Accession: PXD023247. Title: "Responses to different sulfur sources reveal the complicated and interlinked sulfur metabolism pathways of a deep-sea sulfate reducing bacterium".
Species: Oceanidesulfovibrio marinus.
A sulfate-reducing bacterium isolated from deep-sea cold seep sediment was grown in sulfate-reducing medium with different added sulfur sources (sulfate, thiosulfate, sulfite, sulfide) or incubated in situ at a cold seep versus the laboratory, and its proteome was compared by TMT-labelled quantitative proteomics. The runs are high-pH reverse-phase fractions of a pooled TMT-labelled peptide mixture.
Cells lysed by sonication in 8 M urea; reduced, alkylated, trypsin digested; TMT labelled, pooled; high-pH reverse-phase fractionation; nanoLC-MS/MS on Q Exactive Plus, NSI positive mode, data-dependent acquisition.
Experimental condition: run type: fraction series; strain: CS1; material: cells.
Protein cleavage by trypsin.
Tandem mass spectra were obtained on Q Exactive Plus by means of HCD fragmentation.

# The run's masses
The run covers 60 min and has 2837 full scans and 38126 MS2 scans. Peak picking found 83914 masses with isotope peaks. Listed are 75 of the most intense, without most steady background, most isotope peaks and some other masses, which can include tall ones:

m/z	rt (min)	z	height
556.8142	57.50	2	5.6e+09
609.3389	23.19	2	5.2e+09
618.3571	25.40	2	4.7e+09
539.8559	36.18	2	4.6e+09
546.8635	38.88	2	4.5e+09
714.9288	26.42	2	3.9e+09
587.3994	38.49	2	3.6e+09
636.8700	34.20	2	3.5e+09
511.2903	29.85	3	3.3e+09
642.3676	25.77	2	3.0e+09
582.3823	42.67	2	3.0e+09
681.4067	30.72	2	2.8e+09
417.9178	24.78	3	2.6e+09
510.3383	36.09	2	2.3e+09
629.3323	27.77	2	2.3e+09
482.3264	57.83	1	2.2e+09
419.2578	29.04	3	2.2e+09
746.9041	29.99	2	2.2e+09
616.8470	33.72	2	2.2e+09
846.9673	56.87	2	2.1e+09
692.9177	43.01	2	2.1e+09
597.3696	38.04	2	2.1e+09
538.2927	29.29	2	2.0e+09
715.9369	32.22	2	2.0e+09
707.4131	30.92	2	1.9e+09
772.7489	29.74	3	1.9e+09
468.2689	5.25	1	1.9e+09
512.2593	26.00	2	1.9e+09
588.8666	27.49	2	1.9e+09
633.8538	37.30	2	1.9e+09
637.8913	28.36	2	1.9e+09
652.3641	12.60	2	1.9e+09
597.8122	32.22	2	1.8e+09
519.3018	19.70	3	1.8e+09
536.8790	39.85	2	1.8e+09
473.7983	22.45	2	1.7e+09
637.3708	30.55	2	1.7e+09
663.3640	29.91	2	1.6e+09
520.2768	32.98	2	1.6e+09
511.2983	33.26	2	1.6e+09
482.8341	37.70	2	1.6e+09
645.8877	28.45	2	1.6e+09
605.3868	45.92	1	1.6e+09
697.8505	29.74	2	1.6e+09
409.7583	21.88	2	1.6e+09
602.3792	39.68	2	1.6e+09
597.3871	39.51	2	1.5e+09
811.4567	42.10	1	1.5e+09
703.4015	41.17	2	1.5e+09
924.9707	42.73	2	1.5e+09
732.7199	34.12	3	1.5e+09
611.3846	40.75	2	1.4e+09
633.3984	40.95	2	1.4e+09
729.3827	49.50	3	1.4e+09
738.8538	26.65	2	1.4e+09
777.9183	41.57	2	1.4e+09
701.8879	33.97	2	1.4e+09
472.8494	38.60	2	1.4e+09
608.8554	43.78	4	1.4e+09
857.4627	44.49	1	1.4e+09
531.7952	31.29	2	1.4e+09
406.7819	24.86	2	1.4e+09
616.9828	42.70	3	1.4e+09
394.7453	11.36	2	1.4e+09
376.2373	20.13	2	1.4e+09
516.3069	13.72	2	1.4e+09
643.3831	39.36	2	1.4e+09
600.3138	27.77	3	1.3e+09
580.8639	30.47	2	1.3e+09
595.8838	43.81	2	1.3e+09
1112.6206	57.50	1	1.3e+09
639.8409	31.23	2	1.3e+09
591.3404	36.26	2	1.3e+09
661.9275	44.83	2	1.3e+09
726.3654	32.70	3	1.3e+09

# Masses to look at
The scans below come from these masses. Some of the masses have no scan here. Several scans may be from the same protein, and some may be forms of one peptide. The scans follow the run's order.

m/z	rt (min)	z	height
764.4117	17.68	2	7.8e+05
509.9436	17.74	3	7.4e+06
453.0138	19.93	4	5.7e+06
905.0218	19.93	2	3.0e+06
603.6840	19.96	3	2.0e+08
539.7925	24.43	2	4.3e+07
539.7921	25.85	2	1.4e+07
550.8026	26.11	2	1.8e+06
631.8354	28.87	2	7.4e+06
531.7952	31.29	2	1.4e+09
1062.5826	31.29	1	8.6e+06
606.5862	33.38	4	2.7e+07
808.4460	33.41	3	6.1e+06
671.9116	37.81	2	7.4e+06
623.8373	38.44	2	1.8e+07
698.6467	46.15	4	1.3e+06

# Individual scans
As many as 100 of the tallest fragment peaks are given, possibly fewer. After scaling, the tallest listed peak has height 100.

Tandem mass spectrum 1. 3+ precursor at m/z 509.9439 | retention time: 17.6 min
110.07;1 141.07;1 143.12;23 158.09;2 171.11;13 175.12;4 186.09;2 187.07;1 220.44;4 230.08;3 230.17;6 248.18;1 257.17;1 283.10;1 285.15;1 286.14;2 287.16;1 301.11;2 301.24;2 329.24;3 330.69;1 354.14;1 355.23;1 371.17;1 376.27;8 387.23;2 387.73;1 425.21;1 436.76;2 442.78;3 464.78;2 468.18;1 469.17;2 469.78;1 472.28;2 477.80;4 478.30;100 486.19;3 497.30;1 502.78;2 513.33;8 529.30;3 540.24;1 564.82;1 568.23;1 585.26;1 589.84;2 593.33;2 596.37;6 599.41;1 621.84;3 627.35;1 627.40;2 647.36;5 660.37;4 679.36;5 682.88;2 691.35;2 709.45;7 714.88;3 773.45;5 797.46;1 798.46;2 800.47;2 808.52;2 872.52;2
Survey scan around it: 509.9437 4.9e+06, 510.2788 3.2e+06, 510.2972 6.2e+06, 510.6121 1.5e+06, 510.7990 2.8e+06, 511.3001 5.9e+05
Matches: {"VADGGANAVLM[Oxidation]HK[TMT6plex]": 0.99}
From: 2-amino-3,7-dideoxy-D-threo-hept-6-ulosonate synthase (DQK91_05055, A0A6P1ZNY8)
Annotation: y_1 (376.27), y_2 (513.33), y_2²⁺ (257.17), y_3 (660.37), y_3²⁺ (330.69), y_4 (773.45), y_4²⁺ (387.23), y_5 (872.52), y_5²⁺ (436.76), y_6²⁺ (472.28), y_7²⁺ (529.30), y_8²⁺ (564.82), y_9²⁺ (593.33), y_10²⁺ (621.84), y_11²⁺ (679.36), y_12²⁺ (714.88), b_2 (171.11), b_3 (286.14), b_7 (585.26), y_3-CH4SO (596.37), y_4-CH4SO (709.45), y_4-CH4SO²⁺ (355.23), y_5-CH4SO (808.52), y_7-CH4SO²⁺ (497.30), y_10-CH4SO²⁺ (589.84), y_11-CH4SO²⁺ (647.36), y_12-CH4SO²⁺ (682.88), b_7-NH3 (568.23), a_2 (143.12), int(GGA) (186.09), int(DGG) (230.08), int(NAV) (285.15), int(ADGG) (301.11), imm. H (110.07), tag ion (230.17)

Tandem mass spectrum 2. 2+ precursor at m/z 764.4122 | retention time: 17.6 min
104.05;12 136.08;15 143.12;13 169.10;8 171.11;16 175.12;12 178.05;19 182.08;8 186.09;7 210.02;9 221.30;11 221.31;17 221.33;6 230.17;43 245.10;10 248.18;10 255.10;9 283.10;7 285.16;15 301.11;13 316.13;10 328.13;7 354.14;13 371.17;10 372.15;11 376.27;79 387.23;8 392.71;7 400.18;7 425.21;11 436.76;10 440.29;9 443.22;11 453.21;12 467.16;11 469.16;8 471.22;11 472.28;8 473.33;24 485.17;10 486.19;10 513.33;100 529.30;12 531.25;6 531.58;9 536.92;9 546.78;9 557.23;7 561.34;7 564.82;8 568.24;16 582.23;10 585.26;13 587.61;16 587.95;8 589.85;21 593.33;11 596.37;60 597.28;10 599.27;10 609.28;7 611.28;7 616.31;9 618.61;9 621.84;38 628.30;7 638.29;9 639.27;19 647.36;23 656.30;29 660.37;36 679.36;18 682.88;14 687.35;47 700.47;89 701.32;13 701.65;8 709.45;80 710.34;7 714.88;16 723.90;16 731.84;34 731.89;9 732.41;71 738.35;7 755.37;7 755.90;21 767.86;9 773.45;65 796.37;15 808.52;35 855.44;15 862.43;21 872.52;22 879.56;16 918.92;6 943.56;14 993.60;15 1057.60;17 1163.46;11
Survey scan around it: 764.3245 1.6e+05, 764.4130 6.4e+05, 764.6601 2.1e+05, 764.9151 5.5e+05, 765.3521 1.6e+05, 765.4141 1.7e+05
The same neutral mass as scan 1, in a different charge state and at about the same time. The peaks in common include that scan's y_5, y_6²⁺, y_7²⁺, y_8²⁺, y_9²⁺, y_10²⁺, y_11²⁺ and y_12²⁺.
Matches: {"VADGGANAVLM[Oxidation]HK[TMT6plex]": 0.99}
From: 2-amino-3,7-dideoxy-D-threo-hept-6-ulosonate synthase (DQK91_05055, A0A6P1ZNY8)
Annotation: y_1 (376.27), y_2 (513.33), y_3 (660.37), y_4 (773.45), y_5 (872.52), y_6 (943.56), y_6²⁺ (472.28), y_7 (1057.60), y_7²⁺ (529.30), y_8²⁺ (564.82), y_9²⁺ (593.33), y_10²⁺ (621.84), y_11²⁺ (679.36), y_12²⁺ (714.88), b_2 (171.11), b_5 (400.18), b_6 (471.22), b_7 (585.26), b_8 (656.30), b_9 (755.37), y_3-CH4SO (596.37), y_4-CH4SO (709.45), y_5-CH4SO (808.52), y_6-CH4SO (879.56), y_6-CH4SO²⁺ (440.29), y_7-CH4SO (993.60), y_9-CH4SO²⁺ (561.34), y_10-CH4SO²⁺ (589.85), y_11-CH4SO²⁺ (647.36), y_12-CH4SO²⁺ (682.88), b_6-H2O (453.21), b_7-NH3 (568.24), b_8-H2O (638.29), b_8-NH3 (639.27), b_9-NH3 (738.35), a_2 (143.12), a_6 (443.22), a_8 (628.30), precursor-CH4SO²⁺ (732.41), precursor-NH3²⁺ (755.90), int(GGA) (186.09), int(NAV) (285.16), int(ADGG) (301.11), imm. M (104.05), tag ion (230.17)

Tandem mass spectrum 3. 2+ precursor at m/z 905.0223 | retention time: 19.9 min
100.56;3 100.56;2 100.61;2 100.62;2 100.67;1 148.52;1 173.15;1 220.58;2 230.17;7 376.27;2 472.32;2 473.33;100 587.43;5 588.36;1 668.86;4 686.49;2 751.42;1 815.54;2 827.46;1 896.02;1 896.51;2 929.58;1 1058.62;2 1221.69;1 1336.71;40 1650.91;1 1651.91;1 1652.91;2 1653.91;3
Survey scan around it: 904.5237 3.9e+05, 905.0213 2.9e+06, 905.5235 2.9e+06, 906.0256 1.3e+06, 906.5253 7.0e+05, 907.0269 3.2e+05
Matches: {"[TMT6plex]-K[TMT6plex]VENEYDPK[TMT6plex]": 0.99}
From: 2-amino-3,7-dideoxy-D-threo-hept-6-ulosonate synthase (DQK91_05055, A0A6P1ZNY8)
Annotation: y_1 (376.27), y_2 (473.33), y_3 (588.36), y_4 (751.42), b_1 (587.43), b_2 (686.49), b_3 (815.54), b_4 (929.58), b_5 (1058.62), b_6 (1221.69), b_7 (1336.71), b_7²⁺ (668.86), precursor-H2O²⁺ (896.02), precursor-NH3²⁺ (896.51), tag ion (230.17)

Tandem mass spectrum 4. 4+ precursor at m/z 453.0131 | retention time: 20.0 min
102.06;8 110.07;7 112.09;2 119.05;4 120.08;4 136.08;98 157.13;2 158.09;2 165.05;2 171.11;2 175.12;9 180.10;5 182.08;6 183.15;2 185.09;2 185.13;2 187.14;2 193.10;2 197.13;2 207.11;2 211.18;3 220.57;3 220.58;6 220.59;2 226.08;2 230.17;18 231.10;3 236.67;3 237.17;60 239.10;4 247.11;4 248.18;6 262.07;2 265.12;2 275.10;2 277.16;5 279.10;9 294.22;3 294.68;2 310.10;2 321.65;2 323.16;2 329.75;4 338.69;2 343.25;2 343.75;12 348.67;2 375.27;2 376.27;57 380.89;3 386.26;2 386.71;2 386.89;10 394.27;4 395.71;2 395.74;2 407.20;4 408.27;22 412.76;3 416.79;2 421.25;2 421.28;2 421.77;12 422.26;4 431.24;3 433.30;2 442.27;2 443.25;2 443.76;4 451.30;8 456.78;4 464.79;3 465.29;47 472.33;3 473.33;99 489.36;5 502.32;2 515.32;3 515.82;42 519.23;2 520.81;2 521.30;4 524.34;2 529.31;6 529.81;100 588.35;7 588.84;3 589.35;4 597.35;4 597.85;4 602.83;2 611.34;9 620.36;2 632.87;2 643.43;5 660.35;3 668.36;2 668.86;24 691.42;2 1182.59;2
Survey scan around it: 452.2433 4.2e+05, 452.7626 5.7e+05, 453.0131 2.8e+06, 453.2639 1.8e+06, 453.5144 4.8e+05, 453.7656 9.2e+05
The same neutral mass as scan 3, at another charge and at about the same time. Recurring here: scan 3's b_7²⁺, y_1, y_2 and y_3.
Matches: {"[TMT6plex]-K[TMT6plex]VENEYDPK[TMT6plex]": 0.99}
From: 2-amino-3,7-dideoxy-D-threo-hept-6-ulosonate synthase (DQK91_05055, A0A6P1ZNY8)
Annotation: y_1 (376.27), y_2 (473.33), y_2²⁺ (237.17), y_3 (588.35), y_3²⁺ (294.68), b_1²⁺ (294.22), b_2²⁺ (343.75), b_3²⁺ (408.27), b_4²⁺ (465.29), b_5²⁺ (529.81), b_6²⁺ (611.34), b_7²⁺ (668.86), b_4-NH3²⁺ (456.78), b_5-H2O²⁺ (520.81), b_5-NH3²⁺ (521.30), b_6-NH3²⁺ (602.83), b_7-NH3²⁺ (660.35), int(YD) (279.10), imm. E (102.06), imm. Y (136.08), tag ion (230.17)

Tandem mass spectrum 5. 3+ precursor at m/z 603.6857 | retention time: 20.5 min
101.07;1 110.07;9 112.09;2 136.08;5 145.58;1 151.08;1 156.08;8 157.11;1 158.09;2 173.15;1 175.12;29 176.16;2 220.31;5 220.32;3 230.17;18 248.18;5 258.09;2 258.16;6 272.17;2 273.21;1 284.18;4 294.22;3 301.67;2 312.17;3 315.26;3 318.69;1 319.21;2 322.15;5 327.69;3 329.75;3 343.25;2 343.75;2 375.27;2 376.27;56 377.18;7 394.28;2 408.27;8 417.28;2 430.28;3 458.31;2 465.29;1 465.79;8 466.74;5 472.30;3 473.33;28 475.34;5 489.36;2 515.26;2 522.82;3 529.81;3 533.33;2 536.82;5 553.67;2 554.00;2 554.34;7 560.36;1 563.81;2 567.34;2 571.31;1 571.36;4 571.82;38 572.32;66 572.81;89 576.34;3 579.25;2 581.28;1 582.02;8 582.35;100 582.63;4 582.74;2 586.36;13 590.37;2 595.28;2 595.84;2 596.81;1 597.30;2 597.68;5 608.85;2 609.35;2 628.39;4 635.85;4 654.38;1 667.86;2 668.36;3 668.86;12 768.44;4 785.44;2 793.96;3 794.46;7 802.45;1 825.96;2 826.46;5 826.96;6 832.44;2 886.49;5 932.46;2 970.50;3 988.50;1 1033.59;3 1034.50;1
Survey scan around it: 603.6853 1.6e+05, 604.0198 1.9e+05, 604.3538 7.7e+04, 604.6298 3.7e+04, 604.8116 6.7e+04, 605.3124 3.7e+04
Matches: {"[TMT6plex]-K[TMT6plex]VEQEM[Oxidation]DVK[TMT6plex]": 0.90}
From: Ribonuclease Y (rny, A0A6P1ZJR1)
Annotation: y_1 (376.27), y_2 (475.34), y_3 (590.37), b_1²⁺ (294.22), b_2²⁺ (343.75), b_3²⁺ (408.27), b_4²⁺ (472.30), b_5²⁺ (536.82), b_7²⁺ (667.86), y_5-CH4SO (802.45), precursor-CH4SO³⁺ (582.35), precursor-H2O³⁺ (597.68), imm. Q (101.07), tag ion (230.17)

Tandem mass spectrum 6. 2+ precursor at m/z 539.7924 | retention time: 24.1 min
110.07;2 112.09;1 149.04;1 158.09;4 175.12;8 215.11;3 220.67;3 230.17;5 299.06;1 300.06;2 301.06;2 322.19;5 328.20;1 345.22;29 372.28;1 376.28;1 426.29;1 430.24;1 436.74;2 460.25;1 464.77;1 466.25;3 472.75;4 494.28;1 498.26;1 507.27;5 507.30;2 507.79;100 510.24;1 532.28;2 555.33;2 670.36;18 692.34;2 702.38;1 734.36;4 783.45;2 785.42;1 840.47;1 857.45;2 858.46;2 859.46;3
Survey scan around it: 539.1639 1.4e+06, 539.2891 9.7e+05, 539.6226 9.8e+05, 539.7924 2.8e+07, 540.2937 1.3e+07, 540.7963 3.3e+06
Matches: {"[TMT6plex]-M[Oxidation]LEDLGR": 0.99}
From: 2-amino-3,7-dideoxy-D-threo-hept-6-ulosonate synthase (DQK91_05055, A0A6P1ZNY8)
Annotation: y_1 (175.12), y_3 (345.22), y_4 (460.25), y_6 (702.38), b_4 (734.36), y_1-NH3 (158.09), y_2-NH3 (215.11), y_3-NH3 (328.20), b_2-CH4SO (426.29), b_3-CH4SO (555.33), b_4-CH4SO (670.36), b_5-CH4SO (783.45), b_6-CH4SO (840.47), precursor-CH4SO²⁺ (507.79), imm. R-NH3 (112.09), tag ion (230.17)

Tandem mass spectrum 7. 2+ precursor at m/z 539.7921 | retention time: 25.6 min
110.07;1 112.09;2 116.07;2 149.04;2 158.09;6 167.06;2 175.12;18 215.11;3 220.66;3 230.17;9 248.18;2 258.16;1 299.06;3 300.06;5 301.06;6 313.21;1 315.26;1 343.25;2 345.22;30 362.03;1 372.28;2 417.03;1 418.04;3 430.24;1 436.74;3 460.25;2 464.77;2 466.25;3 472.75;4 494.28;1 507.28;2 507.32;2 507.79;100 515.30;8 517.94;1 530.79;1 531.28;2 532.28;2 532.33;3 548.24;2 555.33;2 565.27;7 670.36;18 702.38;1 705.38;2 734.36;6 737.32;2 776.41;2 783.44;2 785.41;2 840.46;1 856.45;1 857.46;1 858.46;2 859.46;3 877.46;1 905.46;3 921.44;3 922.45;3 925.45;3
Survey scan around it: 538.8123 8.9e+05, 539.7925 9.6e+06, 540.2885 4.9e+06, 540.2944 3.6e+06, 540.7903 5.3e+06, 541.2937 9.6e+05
Same precursor as scan 6, but 2 min later. The peaks in common include that scan's b_4, y_1, y_3, y_4 and y_6.
Matches: {"[TMT6plex]-M[Oxidation]LEDLGR": 0.99}
From: 2-amino-3,7-dideoxy-D-threo-hept-6-ulosonate synthase (DQK91_05055, A0A6P1ZNY8)
Annotation: y_1 (175.12), y_3 (345.22), y_4 (460.25), y_6 (702.38), b_4 (734.36), y_1-NH3 (158.09), y_2-NH3 (215.11), b_3-CH4SO (555.33), b_4-CH4SO (670.36), b_5-CH4SO (783.44), b_6-CH4SO (840.46), precursor-CH4SO²⁺ (507.79), precursor-H2O²⁺ (530.79), precursor-NH3²⁺ (531.28), imm. R-NH3 (112.09), tag ion (230.17)

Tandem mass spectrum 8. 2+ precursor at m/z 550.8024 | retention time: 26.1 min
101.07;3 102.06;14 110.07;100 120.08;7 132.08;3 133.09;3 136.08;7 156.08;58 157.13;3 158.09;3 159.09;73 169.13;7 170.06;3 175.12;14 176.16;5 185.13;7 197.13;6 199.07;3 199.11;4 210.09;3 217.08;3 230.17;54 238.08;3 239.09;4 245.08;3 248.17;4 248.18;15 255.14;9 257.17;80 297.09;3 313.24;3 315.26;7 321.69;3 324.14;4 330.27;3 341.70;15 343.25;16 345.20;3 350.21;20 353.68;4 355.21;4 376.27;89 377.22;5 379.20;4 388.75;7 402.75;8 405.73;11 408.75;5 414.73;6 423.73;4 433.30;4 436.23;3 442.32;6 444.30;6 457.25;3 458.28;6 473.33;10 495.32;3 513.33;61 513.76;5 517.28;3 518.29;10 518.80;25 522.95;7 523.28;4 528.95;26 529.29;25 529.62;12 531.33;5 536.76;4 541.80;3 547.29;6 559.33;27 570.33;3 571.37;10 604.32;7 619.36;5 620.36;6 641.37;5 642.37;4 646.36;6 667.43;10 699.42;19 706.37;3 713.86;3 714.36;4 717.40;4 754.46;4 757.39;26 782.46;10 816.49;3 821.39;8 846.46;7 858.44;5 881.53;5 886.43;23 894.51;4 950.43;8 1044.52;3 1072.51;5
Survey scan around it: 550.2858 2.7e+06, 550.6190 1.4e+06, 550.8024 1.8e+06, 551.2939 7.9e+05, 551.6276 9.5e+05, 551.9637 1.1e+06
Matches: {"[TMT6plex]-DLIQM[Oxidation]VH": 0.70}
From: 2-amino-3,7-dideoxy-D-threo-hept-6-ulosonate synthase (DQK91_05055, A0A6P1ZNY8), if the peptide is right
Annotation: y_1 (156.08), y_2 (255.14), b_1 (345.20), b_2 (458.28), b_3 (571.37), b_4 (699.42), b_5 (846.46), b_5-CH4SO (782.46), b_6-CH4SO (881.53), precursor-CH4SO²⁺ (518.80), imm. Q (101.07), imm. H (110.07), tag ion (230.17)

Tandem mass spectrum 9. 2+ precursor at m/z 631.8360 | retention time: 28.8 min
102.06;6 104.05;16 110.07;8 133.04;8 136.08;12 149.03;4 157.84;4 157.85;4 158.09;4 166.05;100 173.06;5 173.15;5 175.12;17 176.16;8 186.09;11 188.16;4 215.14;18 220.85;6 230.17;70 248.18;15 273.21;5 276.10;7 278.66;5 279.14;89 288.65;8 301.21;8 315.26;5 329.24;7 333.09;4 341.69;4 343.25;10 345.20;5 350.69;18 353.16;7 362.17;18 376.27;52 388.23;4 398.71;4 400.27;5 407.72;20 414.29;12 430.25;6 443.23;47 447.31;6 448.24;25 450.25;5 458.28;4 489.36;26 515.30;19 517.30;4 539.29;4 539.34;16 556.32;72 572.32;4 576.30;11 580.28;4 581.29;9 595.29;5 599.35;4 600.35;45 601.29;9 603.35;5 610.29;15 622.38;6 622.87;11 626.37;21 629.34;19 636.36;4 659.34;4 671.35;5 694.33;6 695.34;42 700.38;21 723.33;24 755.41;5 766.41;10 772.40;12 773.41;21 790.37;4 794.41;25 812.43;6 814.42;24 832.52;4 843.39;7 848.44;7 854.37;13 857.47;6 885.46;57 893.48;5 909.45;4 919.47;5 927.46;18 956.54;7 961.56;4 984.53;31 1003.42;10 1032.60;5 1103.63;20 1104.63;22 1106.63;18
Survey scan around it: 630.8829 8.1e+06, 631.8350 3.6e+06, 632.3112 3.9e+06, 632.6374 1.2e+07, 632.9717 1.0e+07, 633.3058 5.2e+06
Matches: {"[TMT6plex]-VADGGANAVLM[Oxidation]": 0.99}
From: 2-amino-3,7-dideoxy-D-threo-hept-6-ulosonate synthase (DQK91_05055, A0A6P1ZNY8)
Annotation: y_1 (166.05), y_2 (279.14), b_1 (329.24), b_2 (400.27), b_3 (515.30), b_4 (572.32), b_5 (629.34), b_6 (700.38), b_7 (814.42), b_8 (885.46), b_9 (984.53), y_1-CH4SO (102.06), y_2-CH4SO (215.14), a_8 (857.47), a_9 (956.54), int(GGA) (186.09), imm. M (104.05), tag ion (230.17)

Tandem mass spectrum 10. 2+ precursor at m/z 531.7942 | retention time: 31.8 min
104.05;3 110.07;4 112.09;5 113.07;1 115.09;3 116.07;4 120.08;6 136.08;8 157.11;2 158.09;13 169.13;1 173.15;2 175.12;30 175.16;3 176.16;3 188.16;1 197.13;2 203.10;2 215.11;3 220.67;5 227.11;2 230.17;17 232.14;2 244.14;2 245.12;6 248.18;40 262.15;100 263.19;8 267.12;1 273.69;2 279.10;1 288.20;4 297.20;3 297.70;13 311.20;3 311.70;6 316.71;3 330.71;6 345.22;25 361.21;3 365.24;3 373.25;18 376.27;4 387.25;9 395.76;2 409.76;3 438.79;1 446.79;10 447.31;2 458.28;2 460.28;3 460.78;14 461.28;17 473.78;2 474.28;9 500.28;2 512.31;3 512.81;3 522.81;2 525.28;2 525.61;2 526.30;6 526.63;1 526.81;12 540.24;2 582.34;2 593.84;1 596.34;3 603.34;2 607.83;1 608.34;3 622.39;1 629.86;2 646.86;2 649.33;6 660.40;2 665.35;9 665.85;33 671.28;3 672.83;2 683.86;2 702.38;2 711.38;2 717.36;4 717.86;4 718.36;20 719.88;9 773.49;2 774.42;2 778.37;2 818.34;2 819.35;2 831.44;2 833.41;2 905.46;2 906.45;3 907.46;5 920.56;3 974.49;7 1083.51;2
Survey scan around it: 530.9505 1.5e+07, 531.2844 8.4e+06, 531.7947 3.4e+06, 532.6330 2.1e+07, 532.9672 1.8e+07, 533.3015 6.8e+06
Compared with scan 7, the neutral mass is about 16.00 Da lighter. Shared peaks include that scan's y_1, y_3 and y_6. Shifted by that mass: scan 7's b_4 to 718.36.
Matches: {"[TMT6plex]-MLEDLGR": 0.98}
From: 2-amino-3,7-dideoxy-D-threo-hept-6-ulosonate synthase (DQK91_05055, A0A6P1ZNY8)
Annotation: y_1 (175.12), y_2 (232.14), y_3 (345.22), y_6 (702.38), b_1 (361.21), b_3 (603.34), b_4 (718.36), b_5 (831.44), y_1-H2O (157.11), y_1-NH3 (158.09), y_2-NH3 (215.11), imm. M (104.05), imm. R-NH3 (112.09), tag ion (230.17)

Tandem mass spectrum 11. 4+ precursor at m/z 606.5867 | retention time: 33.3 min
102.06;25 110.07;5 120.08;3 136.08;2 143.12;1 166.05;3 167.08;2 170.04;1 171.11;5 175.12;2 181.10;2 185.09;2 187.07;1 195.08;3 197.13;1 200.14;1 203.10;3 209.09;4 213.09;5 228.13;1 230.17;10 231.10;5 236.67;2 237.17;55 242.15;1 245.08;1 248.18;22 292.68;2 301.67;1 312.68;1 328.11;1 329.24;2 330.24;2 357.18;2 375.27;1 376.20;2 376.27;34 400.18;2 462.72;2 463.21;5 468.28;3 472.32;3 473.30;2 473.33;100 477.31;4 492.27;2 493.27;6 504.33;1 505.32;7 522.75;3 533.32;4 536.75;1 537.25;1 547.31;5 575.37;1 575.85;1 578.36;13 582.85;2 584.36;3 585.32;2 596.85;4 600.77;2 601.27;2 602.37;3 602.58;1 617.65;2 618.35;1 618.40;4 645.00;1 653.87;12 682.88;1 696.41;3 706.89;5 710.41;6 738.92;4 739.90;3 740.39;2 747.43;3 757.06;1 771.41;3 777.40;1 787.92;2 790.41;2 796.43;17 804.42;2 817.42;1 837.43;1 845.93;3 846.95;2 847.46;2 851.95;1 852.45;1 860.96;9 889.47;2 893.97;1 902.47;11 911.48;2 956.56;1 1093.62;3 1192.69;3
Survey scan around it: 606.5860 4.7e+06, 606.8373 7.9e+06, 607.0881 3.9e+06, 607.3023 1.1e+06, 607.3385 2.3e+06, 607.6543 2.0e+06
Matches: {"[TMT6plex]-LGADAVSLHVNLGDETEPK[TMT6plex]": 0.99}
From: 2-amino-3,7-dideoxy-D-threo-hept-6-ulosonate synthase (DQK91_05055, A0A6P1ZNY8)
Annotation: y_1 (376.27), y_2 (473.33), y_2²⁺ (237.17), y_3 (602.37), b_8 (956.56), b_9 (1093.62), b_9²⁺ (547.31), b_10 (1192.69), b_10²⁺ (596.85), b_11²⁺ (653.87), b_12²⁺ (710.41), b_13²⁺ (738.92), b_14²⁺ (796.43), b_15²⁺ (860.96), b_16²⁺ (911.48), y_3-H2O (584.36), y_3-H2O²⁺ (292.68), b_14-NH3²⁺ (787.92), b_15-H2O²⁺ (851.95), b_15-NH3²⁺ (852.45), b_16-H2O²⁺ (902.47), int(AV-CO) (143.12), int(AV) (171.11), int(AD) (187.07), int(NL-CO) (200.14), int(ET-CO) (203.10), int(ET-H2O) (213.09), int(NL) (228.13), int(ET) (231.10), int(DE) (245.08), int(ADAV) (357.18), int(NLGD) (400.18), imm. E (102.06), imm. H (110.07), tag ion (230.17)

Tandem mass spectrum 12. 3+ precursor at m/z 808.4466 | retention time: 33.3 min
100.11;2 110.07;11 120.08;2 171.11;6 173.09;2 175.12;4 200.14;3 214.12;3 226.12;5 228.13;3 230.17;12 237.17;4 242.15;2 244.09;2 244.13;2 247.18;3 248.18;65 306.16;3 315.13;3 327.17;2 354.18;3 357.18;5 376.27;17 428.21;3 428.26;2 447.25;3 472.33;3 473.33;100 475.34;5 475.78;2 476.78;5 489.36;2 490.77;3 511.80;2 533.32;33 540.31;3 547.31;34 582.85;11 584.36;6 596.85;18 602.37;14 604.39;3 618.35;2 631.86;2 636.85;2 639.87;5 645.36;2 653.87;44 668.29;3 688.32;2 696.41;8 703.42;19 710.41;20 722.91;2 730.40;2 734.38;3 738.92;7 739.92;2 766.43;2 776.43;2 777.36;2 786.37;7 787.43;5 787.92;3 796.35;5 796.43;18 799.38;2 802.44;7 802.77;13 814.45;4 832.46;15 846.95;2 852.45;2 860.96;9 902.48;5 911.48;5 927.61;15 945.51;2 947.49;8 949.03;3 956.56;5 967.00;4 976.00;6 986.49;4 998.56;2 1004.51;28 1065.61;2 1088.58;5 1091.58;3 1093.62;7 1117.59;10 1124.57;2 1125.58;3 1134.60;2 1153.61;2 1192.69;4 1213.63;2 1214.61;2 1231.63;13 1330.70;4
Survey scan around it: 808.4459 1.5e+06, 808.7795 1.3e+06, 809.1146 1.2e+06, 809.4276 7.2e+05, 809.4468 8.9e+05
The same neutral mass as scan 11, at another charge and at about the same time. Shared peaks include scan 11's b_13²⁺, b_14²⁺, b_15²⁺, b_16²⁺, y_1, y_2, y_2²⁺ and y_3.
Matches: {"[TMT6plex]-LGADAVSLHVNLGDETEPK[TMT6plex]": 0.99}
From: 2-amino-3,7-dideoxy-D-threo-hept-6-ulosonate synthase (DQK91_05055, A0A6P1ZNY8)
Annotation: y_1 (376.27), y_2 (473.33), y_2²⁺ (237.17), y_3 (602.37), y_4 (703.42), y_5 (832.46), y_6 (947.49), y_7 (1004.51), y_8 (1117.59), y_9 (1231.63), y_10 (1330.70), y_11²⁺ (734.38), b_8 (956.56), b_9 (1093.62), b_9²⁺ (547.31), b_10 (1192.69), b_10²⁺ (596.85), b_11²⁺ (653.87), b_12²⁺ (710.41), b_13²⁺ (738.92), b_14²⁺ (796.43), b_15²⁺ (860.96), b_16²⁺ (911.48), b_17²⁺ (976.00), y_3-H2O (584.36), y_5-H2O (814.45), y_7-H2O (986.49), y_9-H2O (1213.63), y_9-NH3 (1214.61), b_11-NH3²⁺ (645.36), b_13-NH3²⁺ (730.40), b_14-H2O²⁺ (787.43), b_14-NH3²⁺ (787.92), b_15-NH3²⁺ (852.45), b_16-H2O²⁺ (902.48), b_17-H2O²⁺ (967.00), precursor-H2O³⁺ (802.44), precursor-NH3³⁺ (802.77), int(AV) (171.11), int(NL-CO) (200.14), int(VN) (214.12), int(NL) (228.13), int(GAD) (244.09), int(GADA) (315.13), int(ADAV) (357.18), imm. H (110.07), tag ion (230.17)

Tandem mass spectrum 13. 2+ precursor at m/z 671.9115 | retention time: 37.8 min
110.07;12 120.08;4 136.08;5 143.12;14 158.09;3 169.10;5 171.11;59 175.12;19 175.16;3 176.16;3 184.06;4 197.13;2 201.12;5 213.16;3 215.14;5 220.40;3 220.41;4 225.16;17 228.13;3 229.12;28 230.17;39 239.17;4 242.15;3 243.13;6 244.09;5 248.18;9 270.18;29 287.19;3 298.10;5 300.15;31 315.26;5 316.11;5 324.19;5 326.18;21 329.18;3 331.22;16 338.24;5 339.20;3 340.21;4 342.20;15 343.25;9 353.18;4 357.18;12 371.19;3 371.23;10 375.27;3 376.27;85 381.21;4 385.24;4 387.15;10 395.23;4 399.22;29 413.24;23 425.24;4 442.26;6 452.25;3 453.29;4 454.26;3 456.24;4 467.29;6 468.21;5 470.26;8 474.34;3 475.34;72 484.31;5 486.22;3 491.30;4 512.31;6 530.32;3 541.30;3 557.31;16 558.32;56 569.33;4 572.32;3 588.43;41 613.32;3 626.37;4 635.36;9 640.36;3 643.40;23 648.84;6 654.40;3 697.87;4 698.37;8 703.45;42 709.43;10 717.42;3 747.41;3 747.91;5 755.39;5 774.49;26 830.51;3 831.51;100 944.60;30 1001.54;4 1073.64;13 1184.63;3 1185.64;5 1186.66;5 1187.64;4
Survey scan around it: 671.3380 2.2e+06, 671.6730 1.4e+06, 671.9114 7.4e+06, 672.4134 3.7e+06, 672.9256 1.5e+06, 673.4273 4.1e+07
Matches: {"VAVELGADIVK[TMT6plex]": 0.99}
From: 2-amino-3,7-dideoxy-D-threo-hept-6-ulosonate synthase (DQK91_05055, A0A6P1ZNY8)
Annotation: y_1 (376.27), y_2 (475.34), y_3 (588.43), y_4 (703.45), y_5 (774.49), y_6 (831.51), y_7 (944.60), y_8 (1073.64), b_2 (171.11), b_3 (270.18), b_4 (399.22), b_5 (512.31), b_6 (569.33), b_7 (640.36), b_8 (755.39), b_4-H2O (381.21), a_2 (143.12), a_4 (371.23), a_5 (484.31), int(VE-CO) (201.12), int(IV) (213.16), int(EL-CO) (215.14), int(VE) (229.12), int(LGA) (242.15), int(EL) (243.13), int(GAD) (244.09), int(AVE) (300.15), int(VEL-H2O) (324.19), int(VEL) (342.20), int(LGAD) (357.18), int(ELGA) (371.19), int(AVEL) (413.24), tag ion (230.17)

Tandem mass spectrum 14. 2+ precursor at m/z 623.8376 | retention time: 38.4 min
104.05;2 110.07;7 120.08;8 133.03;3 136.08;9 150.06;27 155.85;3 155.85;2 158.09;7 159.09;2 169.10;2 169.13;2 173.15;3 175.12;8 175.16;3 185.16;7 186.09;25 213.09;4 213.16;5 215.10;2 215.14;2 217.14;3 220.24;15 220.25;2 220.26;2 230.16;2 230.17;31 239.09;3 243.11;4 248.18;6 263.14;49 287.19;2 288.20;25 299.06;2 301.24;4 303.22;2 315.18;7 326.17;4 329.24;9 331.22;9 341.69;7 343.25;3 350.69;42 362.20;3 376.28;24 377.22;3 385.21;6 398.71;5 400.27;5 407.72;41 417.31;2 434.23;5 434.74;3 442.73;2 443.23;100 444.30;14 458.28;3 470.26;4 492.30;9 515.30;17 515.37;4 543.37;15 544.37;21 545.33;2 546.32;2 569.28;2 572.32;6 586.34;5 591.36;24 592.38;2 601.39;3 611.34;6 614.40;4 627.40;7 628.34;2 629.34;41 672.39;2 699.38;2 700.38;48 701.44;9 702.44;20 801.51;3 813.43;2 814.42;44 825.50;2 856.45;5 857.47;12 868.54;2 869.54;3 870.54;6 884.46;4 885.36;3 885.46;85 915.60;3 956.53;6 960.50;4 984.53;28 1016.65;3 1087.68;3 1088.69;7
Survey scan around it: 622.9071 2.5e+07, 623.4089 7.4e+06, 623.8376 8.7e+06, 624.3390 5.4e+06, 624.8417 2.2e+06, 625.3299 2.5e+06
Against scan 9, the neutral mass is about 16.00 Da lighter. Shared peaks include scan 9's b_2, b_3, b_4, b_5, b_6, b_7, b_8 and b_9. Shifted by that mass: that scan's y_1 to 150.06, y_2 to 263.14.
Matches: {"[TMT6plex]-VADGGANAVLM": 0.99}
From: 2-amino-3,7-dideoxy-D-threo-hept-6-ulosonate synthase (DQK91_05055, A0A6P1ZNY8)
Annotation: y_1 (150.06), y_2 (263.14), b_1 (329.24), b_2 (400.27), b_3 (515.30), b_4 (572.32), b_5 (629.34), b_6 (700.38), b_7 (814.42), b_8 (885.46), b_9 (984.53), b_5-H2O (611.34), a_1 (301.24), a_6 (672.39), a_8 (857.47), a_9 (956.53), int(GGA) (186.09), int(GAN) (243.11), imm. M (104.05), tag ion (230.17)

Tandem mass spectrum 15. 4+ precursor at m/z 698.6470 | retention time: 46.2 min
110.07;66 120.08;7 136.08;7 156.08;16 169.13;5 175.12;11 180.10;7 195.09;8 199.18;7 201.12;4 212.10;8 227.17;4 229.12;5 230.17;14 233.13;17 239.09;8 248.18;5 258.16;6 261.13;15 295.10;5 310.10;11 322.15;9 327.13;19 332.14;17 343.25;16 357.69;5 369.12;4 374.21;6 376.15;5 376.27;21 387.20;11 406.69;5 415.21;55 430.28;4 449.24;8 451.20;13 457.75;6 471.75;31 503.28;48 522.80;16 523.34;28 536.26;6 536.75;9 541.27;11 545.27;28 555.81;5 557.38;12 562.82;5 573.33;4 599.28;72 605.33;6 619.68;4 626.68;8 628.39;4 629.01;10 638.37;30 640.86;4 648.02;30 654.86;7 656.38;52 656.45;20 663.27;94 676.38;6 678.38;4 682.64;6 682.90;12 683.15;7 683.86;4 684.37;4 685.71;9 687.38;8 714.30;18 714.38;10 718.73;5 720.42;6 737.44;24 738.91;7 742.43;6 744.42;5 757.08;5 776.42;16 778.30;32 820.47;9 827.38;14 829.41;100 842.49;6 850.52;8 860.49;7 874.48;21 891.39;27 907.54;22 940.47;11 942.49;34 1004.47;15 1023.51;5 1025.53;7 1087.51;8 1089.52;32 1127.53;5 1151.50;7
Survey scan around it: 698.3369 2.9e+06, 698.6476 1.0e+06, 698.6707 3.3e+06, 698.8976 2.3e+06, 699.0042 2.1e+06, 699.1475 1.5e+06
Matches: {"[TMT6plex]-TIIVPM[Oxidation]DHGVSVGPVHGLVDFK[TMT6plex]": 0.98}
From: 2-amino-3,7-dideoxy-D-threo-hept-6-ulosonate synthase (DQK91_05055, A0A6P1ZNY8)
Annotation: y_1 (376.27), y_2 (523.34), y_3 (638.37), y_4 (737.44), y_5 (850.52), y_6 (907.54), y_7²⁺ (522.80), y_12²⁺ (742.43), y_14²⁺ (820.47), b_3 (557.38), b_4 (656.45), b_9²⁺ (605.33), b_10²⁺ (654.86), b_13²⁺ (776.42), b_15²⁺ (874.48), b_16³⁺ (629.01), b_17³⁺ (648.02), b_18³⁺ (685.71), b_19³⁺ (718.73), b_20³⁺ (757.08), y_4-NH3 (720.42), y_10-NH3²⁺ (640.86), b_12-H2O²⁺ (738.91), precursor-CH4SO⁴⁺ (682.64), imm. H (110.07), imm. F (120.08), tag ion (230.17), precursor-CH4SO⁴⁺ 13C (682.90), precursor-CH4SO⁴⁺ 13C2 (683.15)

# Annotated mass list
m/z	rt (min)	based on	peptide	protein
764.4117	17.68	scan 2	VADGGANAVLM[Oxidation]HK[TMT6plex]	2-amino-3,7-dideoxy-D-threo-hept-6-ulosonate synthase (A0A6P1ZNY8)
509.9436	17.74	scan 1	VADGGANAVLM[Oxidation]HK[TMT6plex]	2-amino-3,7-dideoxy-D-threo-hept-6-ulosonate synthase (A0A6P1ZNY8)
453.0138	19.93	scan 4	[TMT6plex]-K[TMT6plex]VENEYDPK[TMT6plex]	2-amino-3,7-dideoxy-D-threo-hept-6-ulosonate synthase (A0A6P1ZNY8)
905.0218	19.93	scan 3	[TMT6plex]-K[TMT6plex]VENEYDPK[TMT6plex]	2-amino-3,7-dideoxy-D-threo-hept-6-ulosonate synthase (A0A6P1ZNY8)
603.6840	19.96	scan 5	[TMT6plex]-K[TMT6plex]VEQEM[Oxidation]DVK[TMT6plex]	rny
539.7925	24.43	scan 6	[TMT6plex]-M[Oxidation]LEDLGR	2-amino-3,7-dideoxy-D-threo-hept-6-ulosonate synthase (A0A6P1ZNY8)
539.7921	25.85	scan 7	[TMT6plex]-M[Oxidation]LEDLGR	2-amino-3,7-dideoxy-D-threo-hept-6-ulosonate synthase (A0A6P1ZNY8)
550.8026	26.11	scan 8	[TMT6plex]-DLIQM[Oxidation]VH (uncertain)	2-amino-3,7-dideoxy-D-threo-hept-6-ulosonate synthase (A0A6P1ZNY8), if the peptide is right
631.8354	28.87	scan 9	[TMT6plex]-VADGGANAVLM[Oxidation]	2-amino-3,7-dideoxy-D-threo-hept-6-ulosonate synthase (A0A6P1ZNY8)
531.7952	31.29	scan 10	[TMT6plex]-MLEDLGR	2-amino-3,7-dideoxy-D-threo-hept-6-ulosonate synthase (A0A6P1ZNY8)
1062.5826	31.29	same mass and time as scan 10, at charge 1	[TMT6plex]-MLEDLGR	2-amino-3,7-dideoxy-D-threo-hept-6-ulosonate synthase (A0A6P1ZNY8)
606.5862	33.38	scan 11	[TMT6plex]-LGADAVSLHVNLGDETEPK[TMT6plex]	2-amino-3,7-dideoxy-D-threo-hept-6-ulosonate synthase (A0A6P1ZNY8)
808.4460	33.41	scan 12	[TMT6plex]-LGADAVSLHVNLGDETEPK[TMT6plex]	2-amino-3,7-dideoxy-D-threo-hept-6-ulosonate synthase (A0A6P1ZNY8)
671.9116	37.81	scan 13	VAVELGADIVK[TMT6plex]	2-amino-3,7-dideoxy-D-threo-hept-6-ulosonate synthase (A0A6P1ZNY8)
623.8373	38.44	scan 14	[TMT6plex]-VADGGANAVLM	2-amino-3,7-dideoxy-D-threo-hept-6-ulosonate synthase (A0A6P1ZNY8)
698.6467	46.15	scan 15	[TMT6plex]-TIIVPM[Oxidation]DHGVSVGPVHGLVDFK[TMT6plex]	2-amino-3,7-dideoxy-D-threo-hept-6-ulosonate synthase (A0A6P1ZNY8)

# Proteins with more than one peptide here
- Scans 1, 2, 3, 4, 6, 7, 9, 10, 11, 12, 13, 14 and 15: 7 peptides of 2-amino-3,7-dideoxy-D-threo-hept-6-ulosonate synthase (DQK91_05055, A0A6P1ZNY8). These scans cover residues 20-41, 47-59, 104-129, 151-159 and 167-177 of its 268 residues. Scan 8 may belong here too.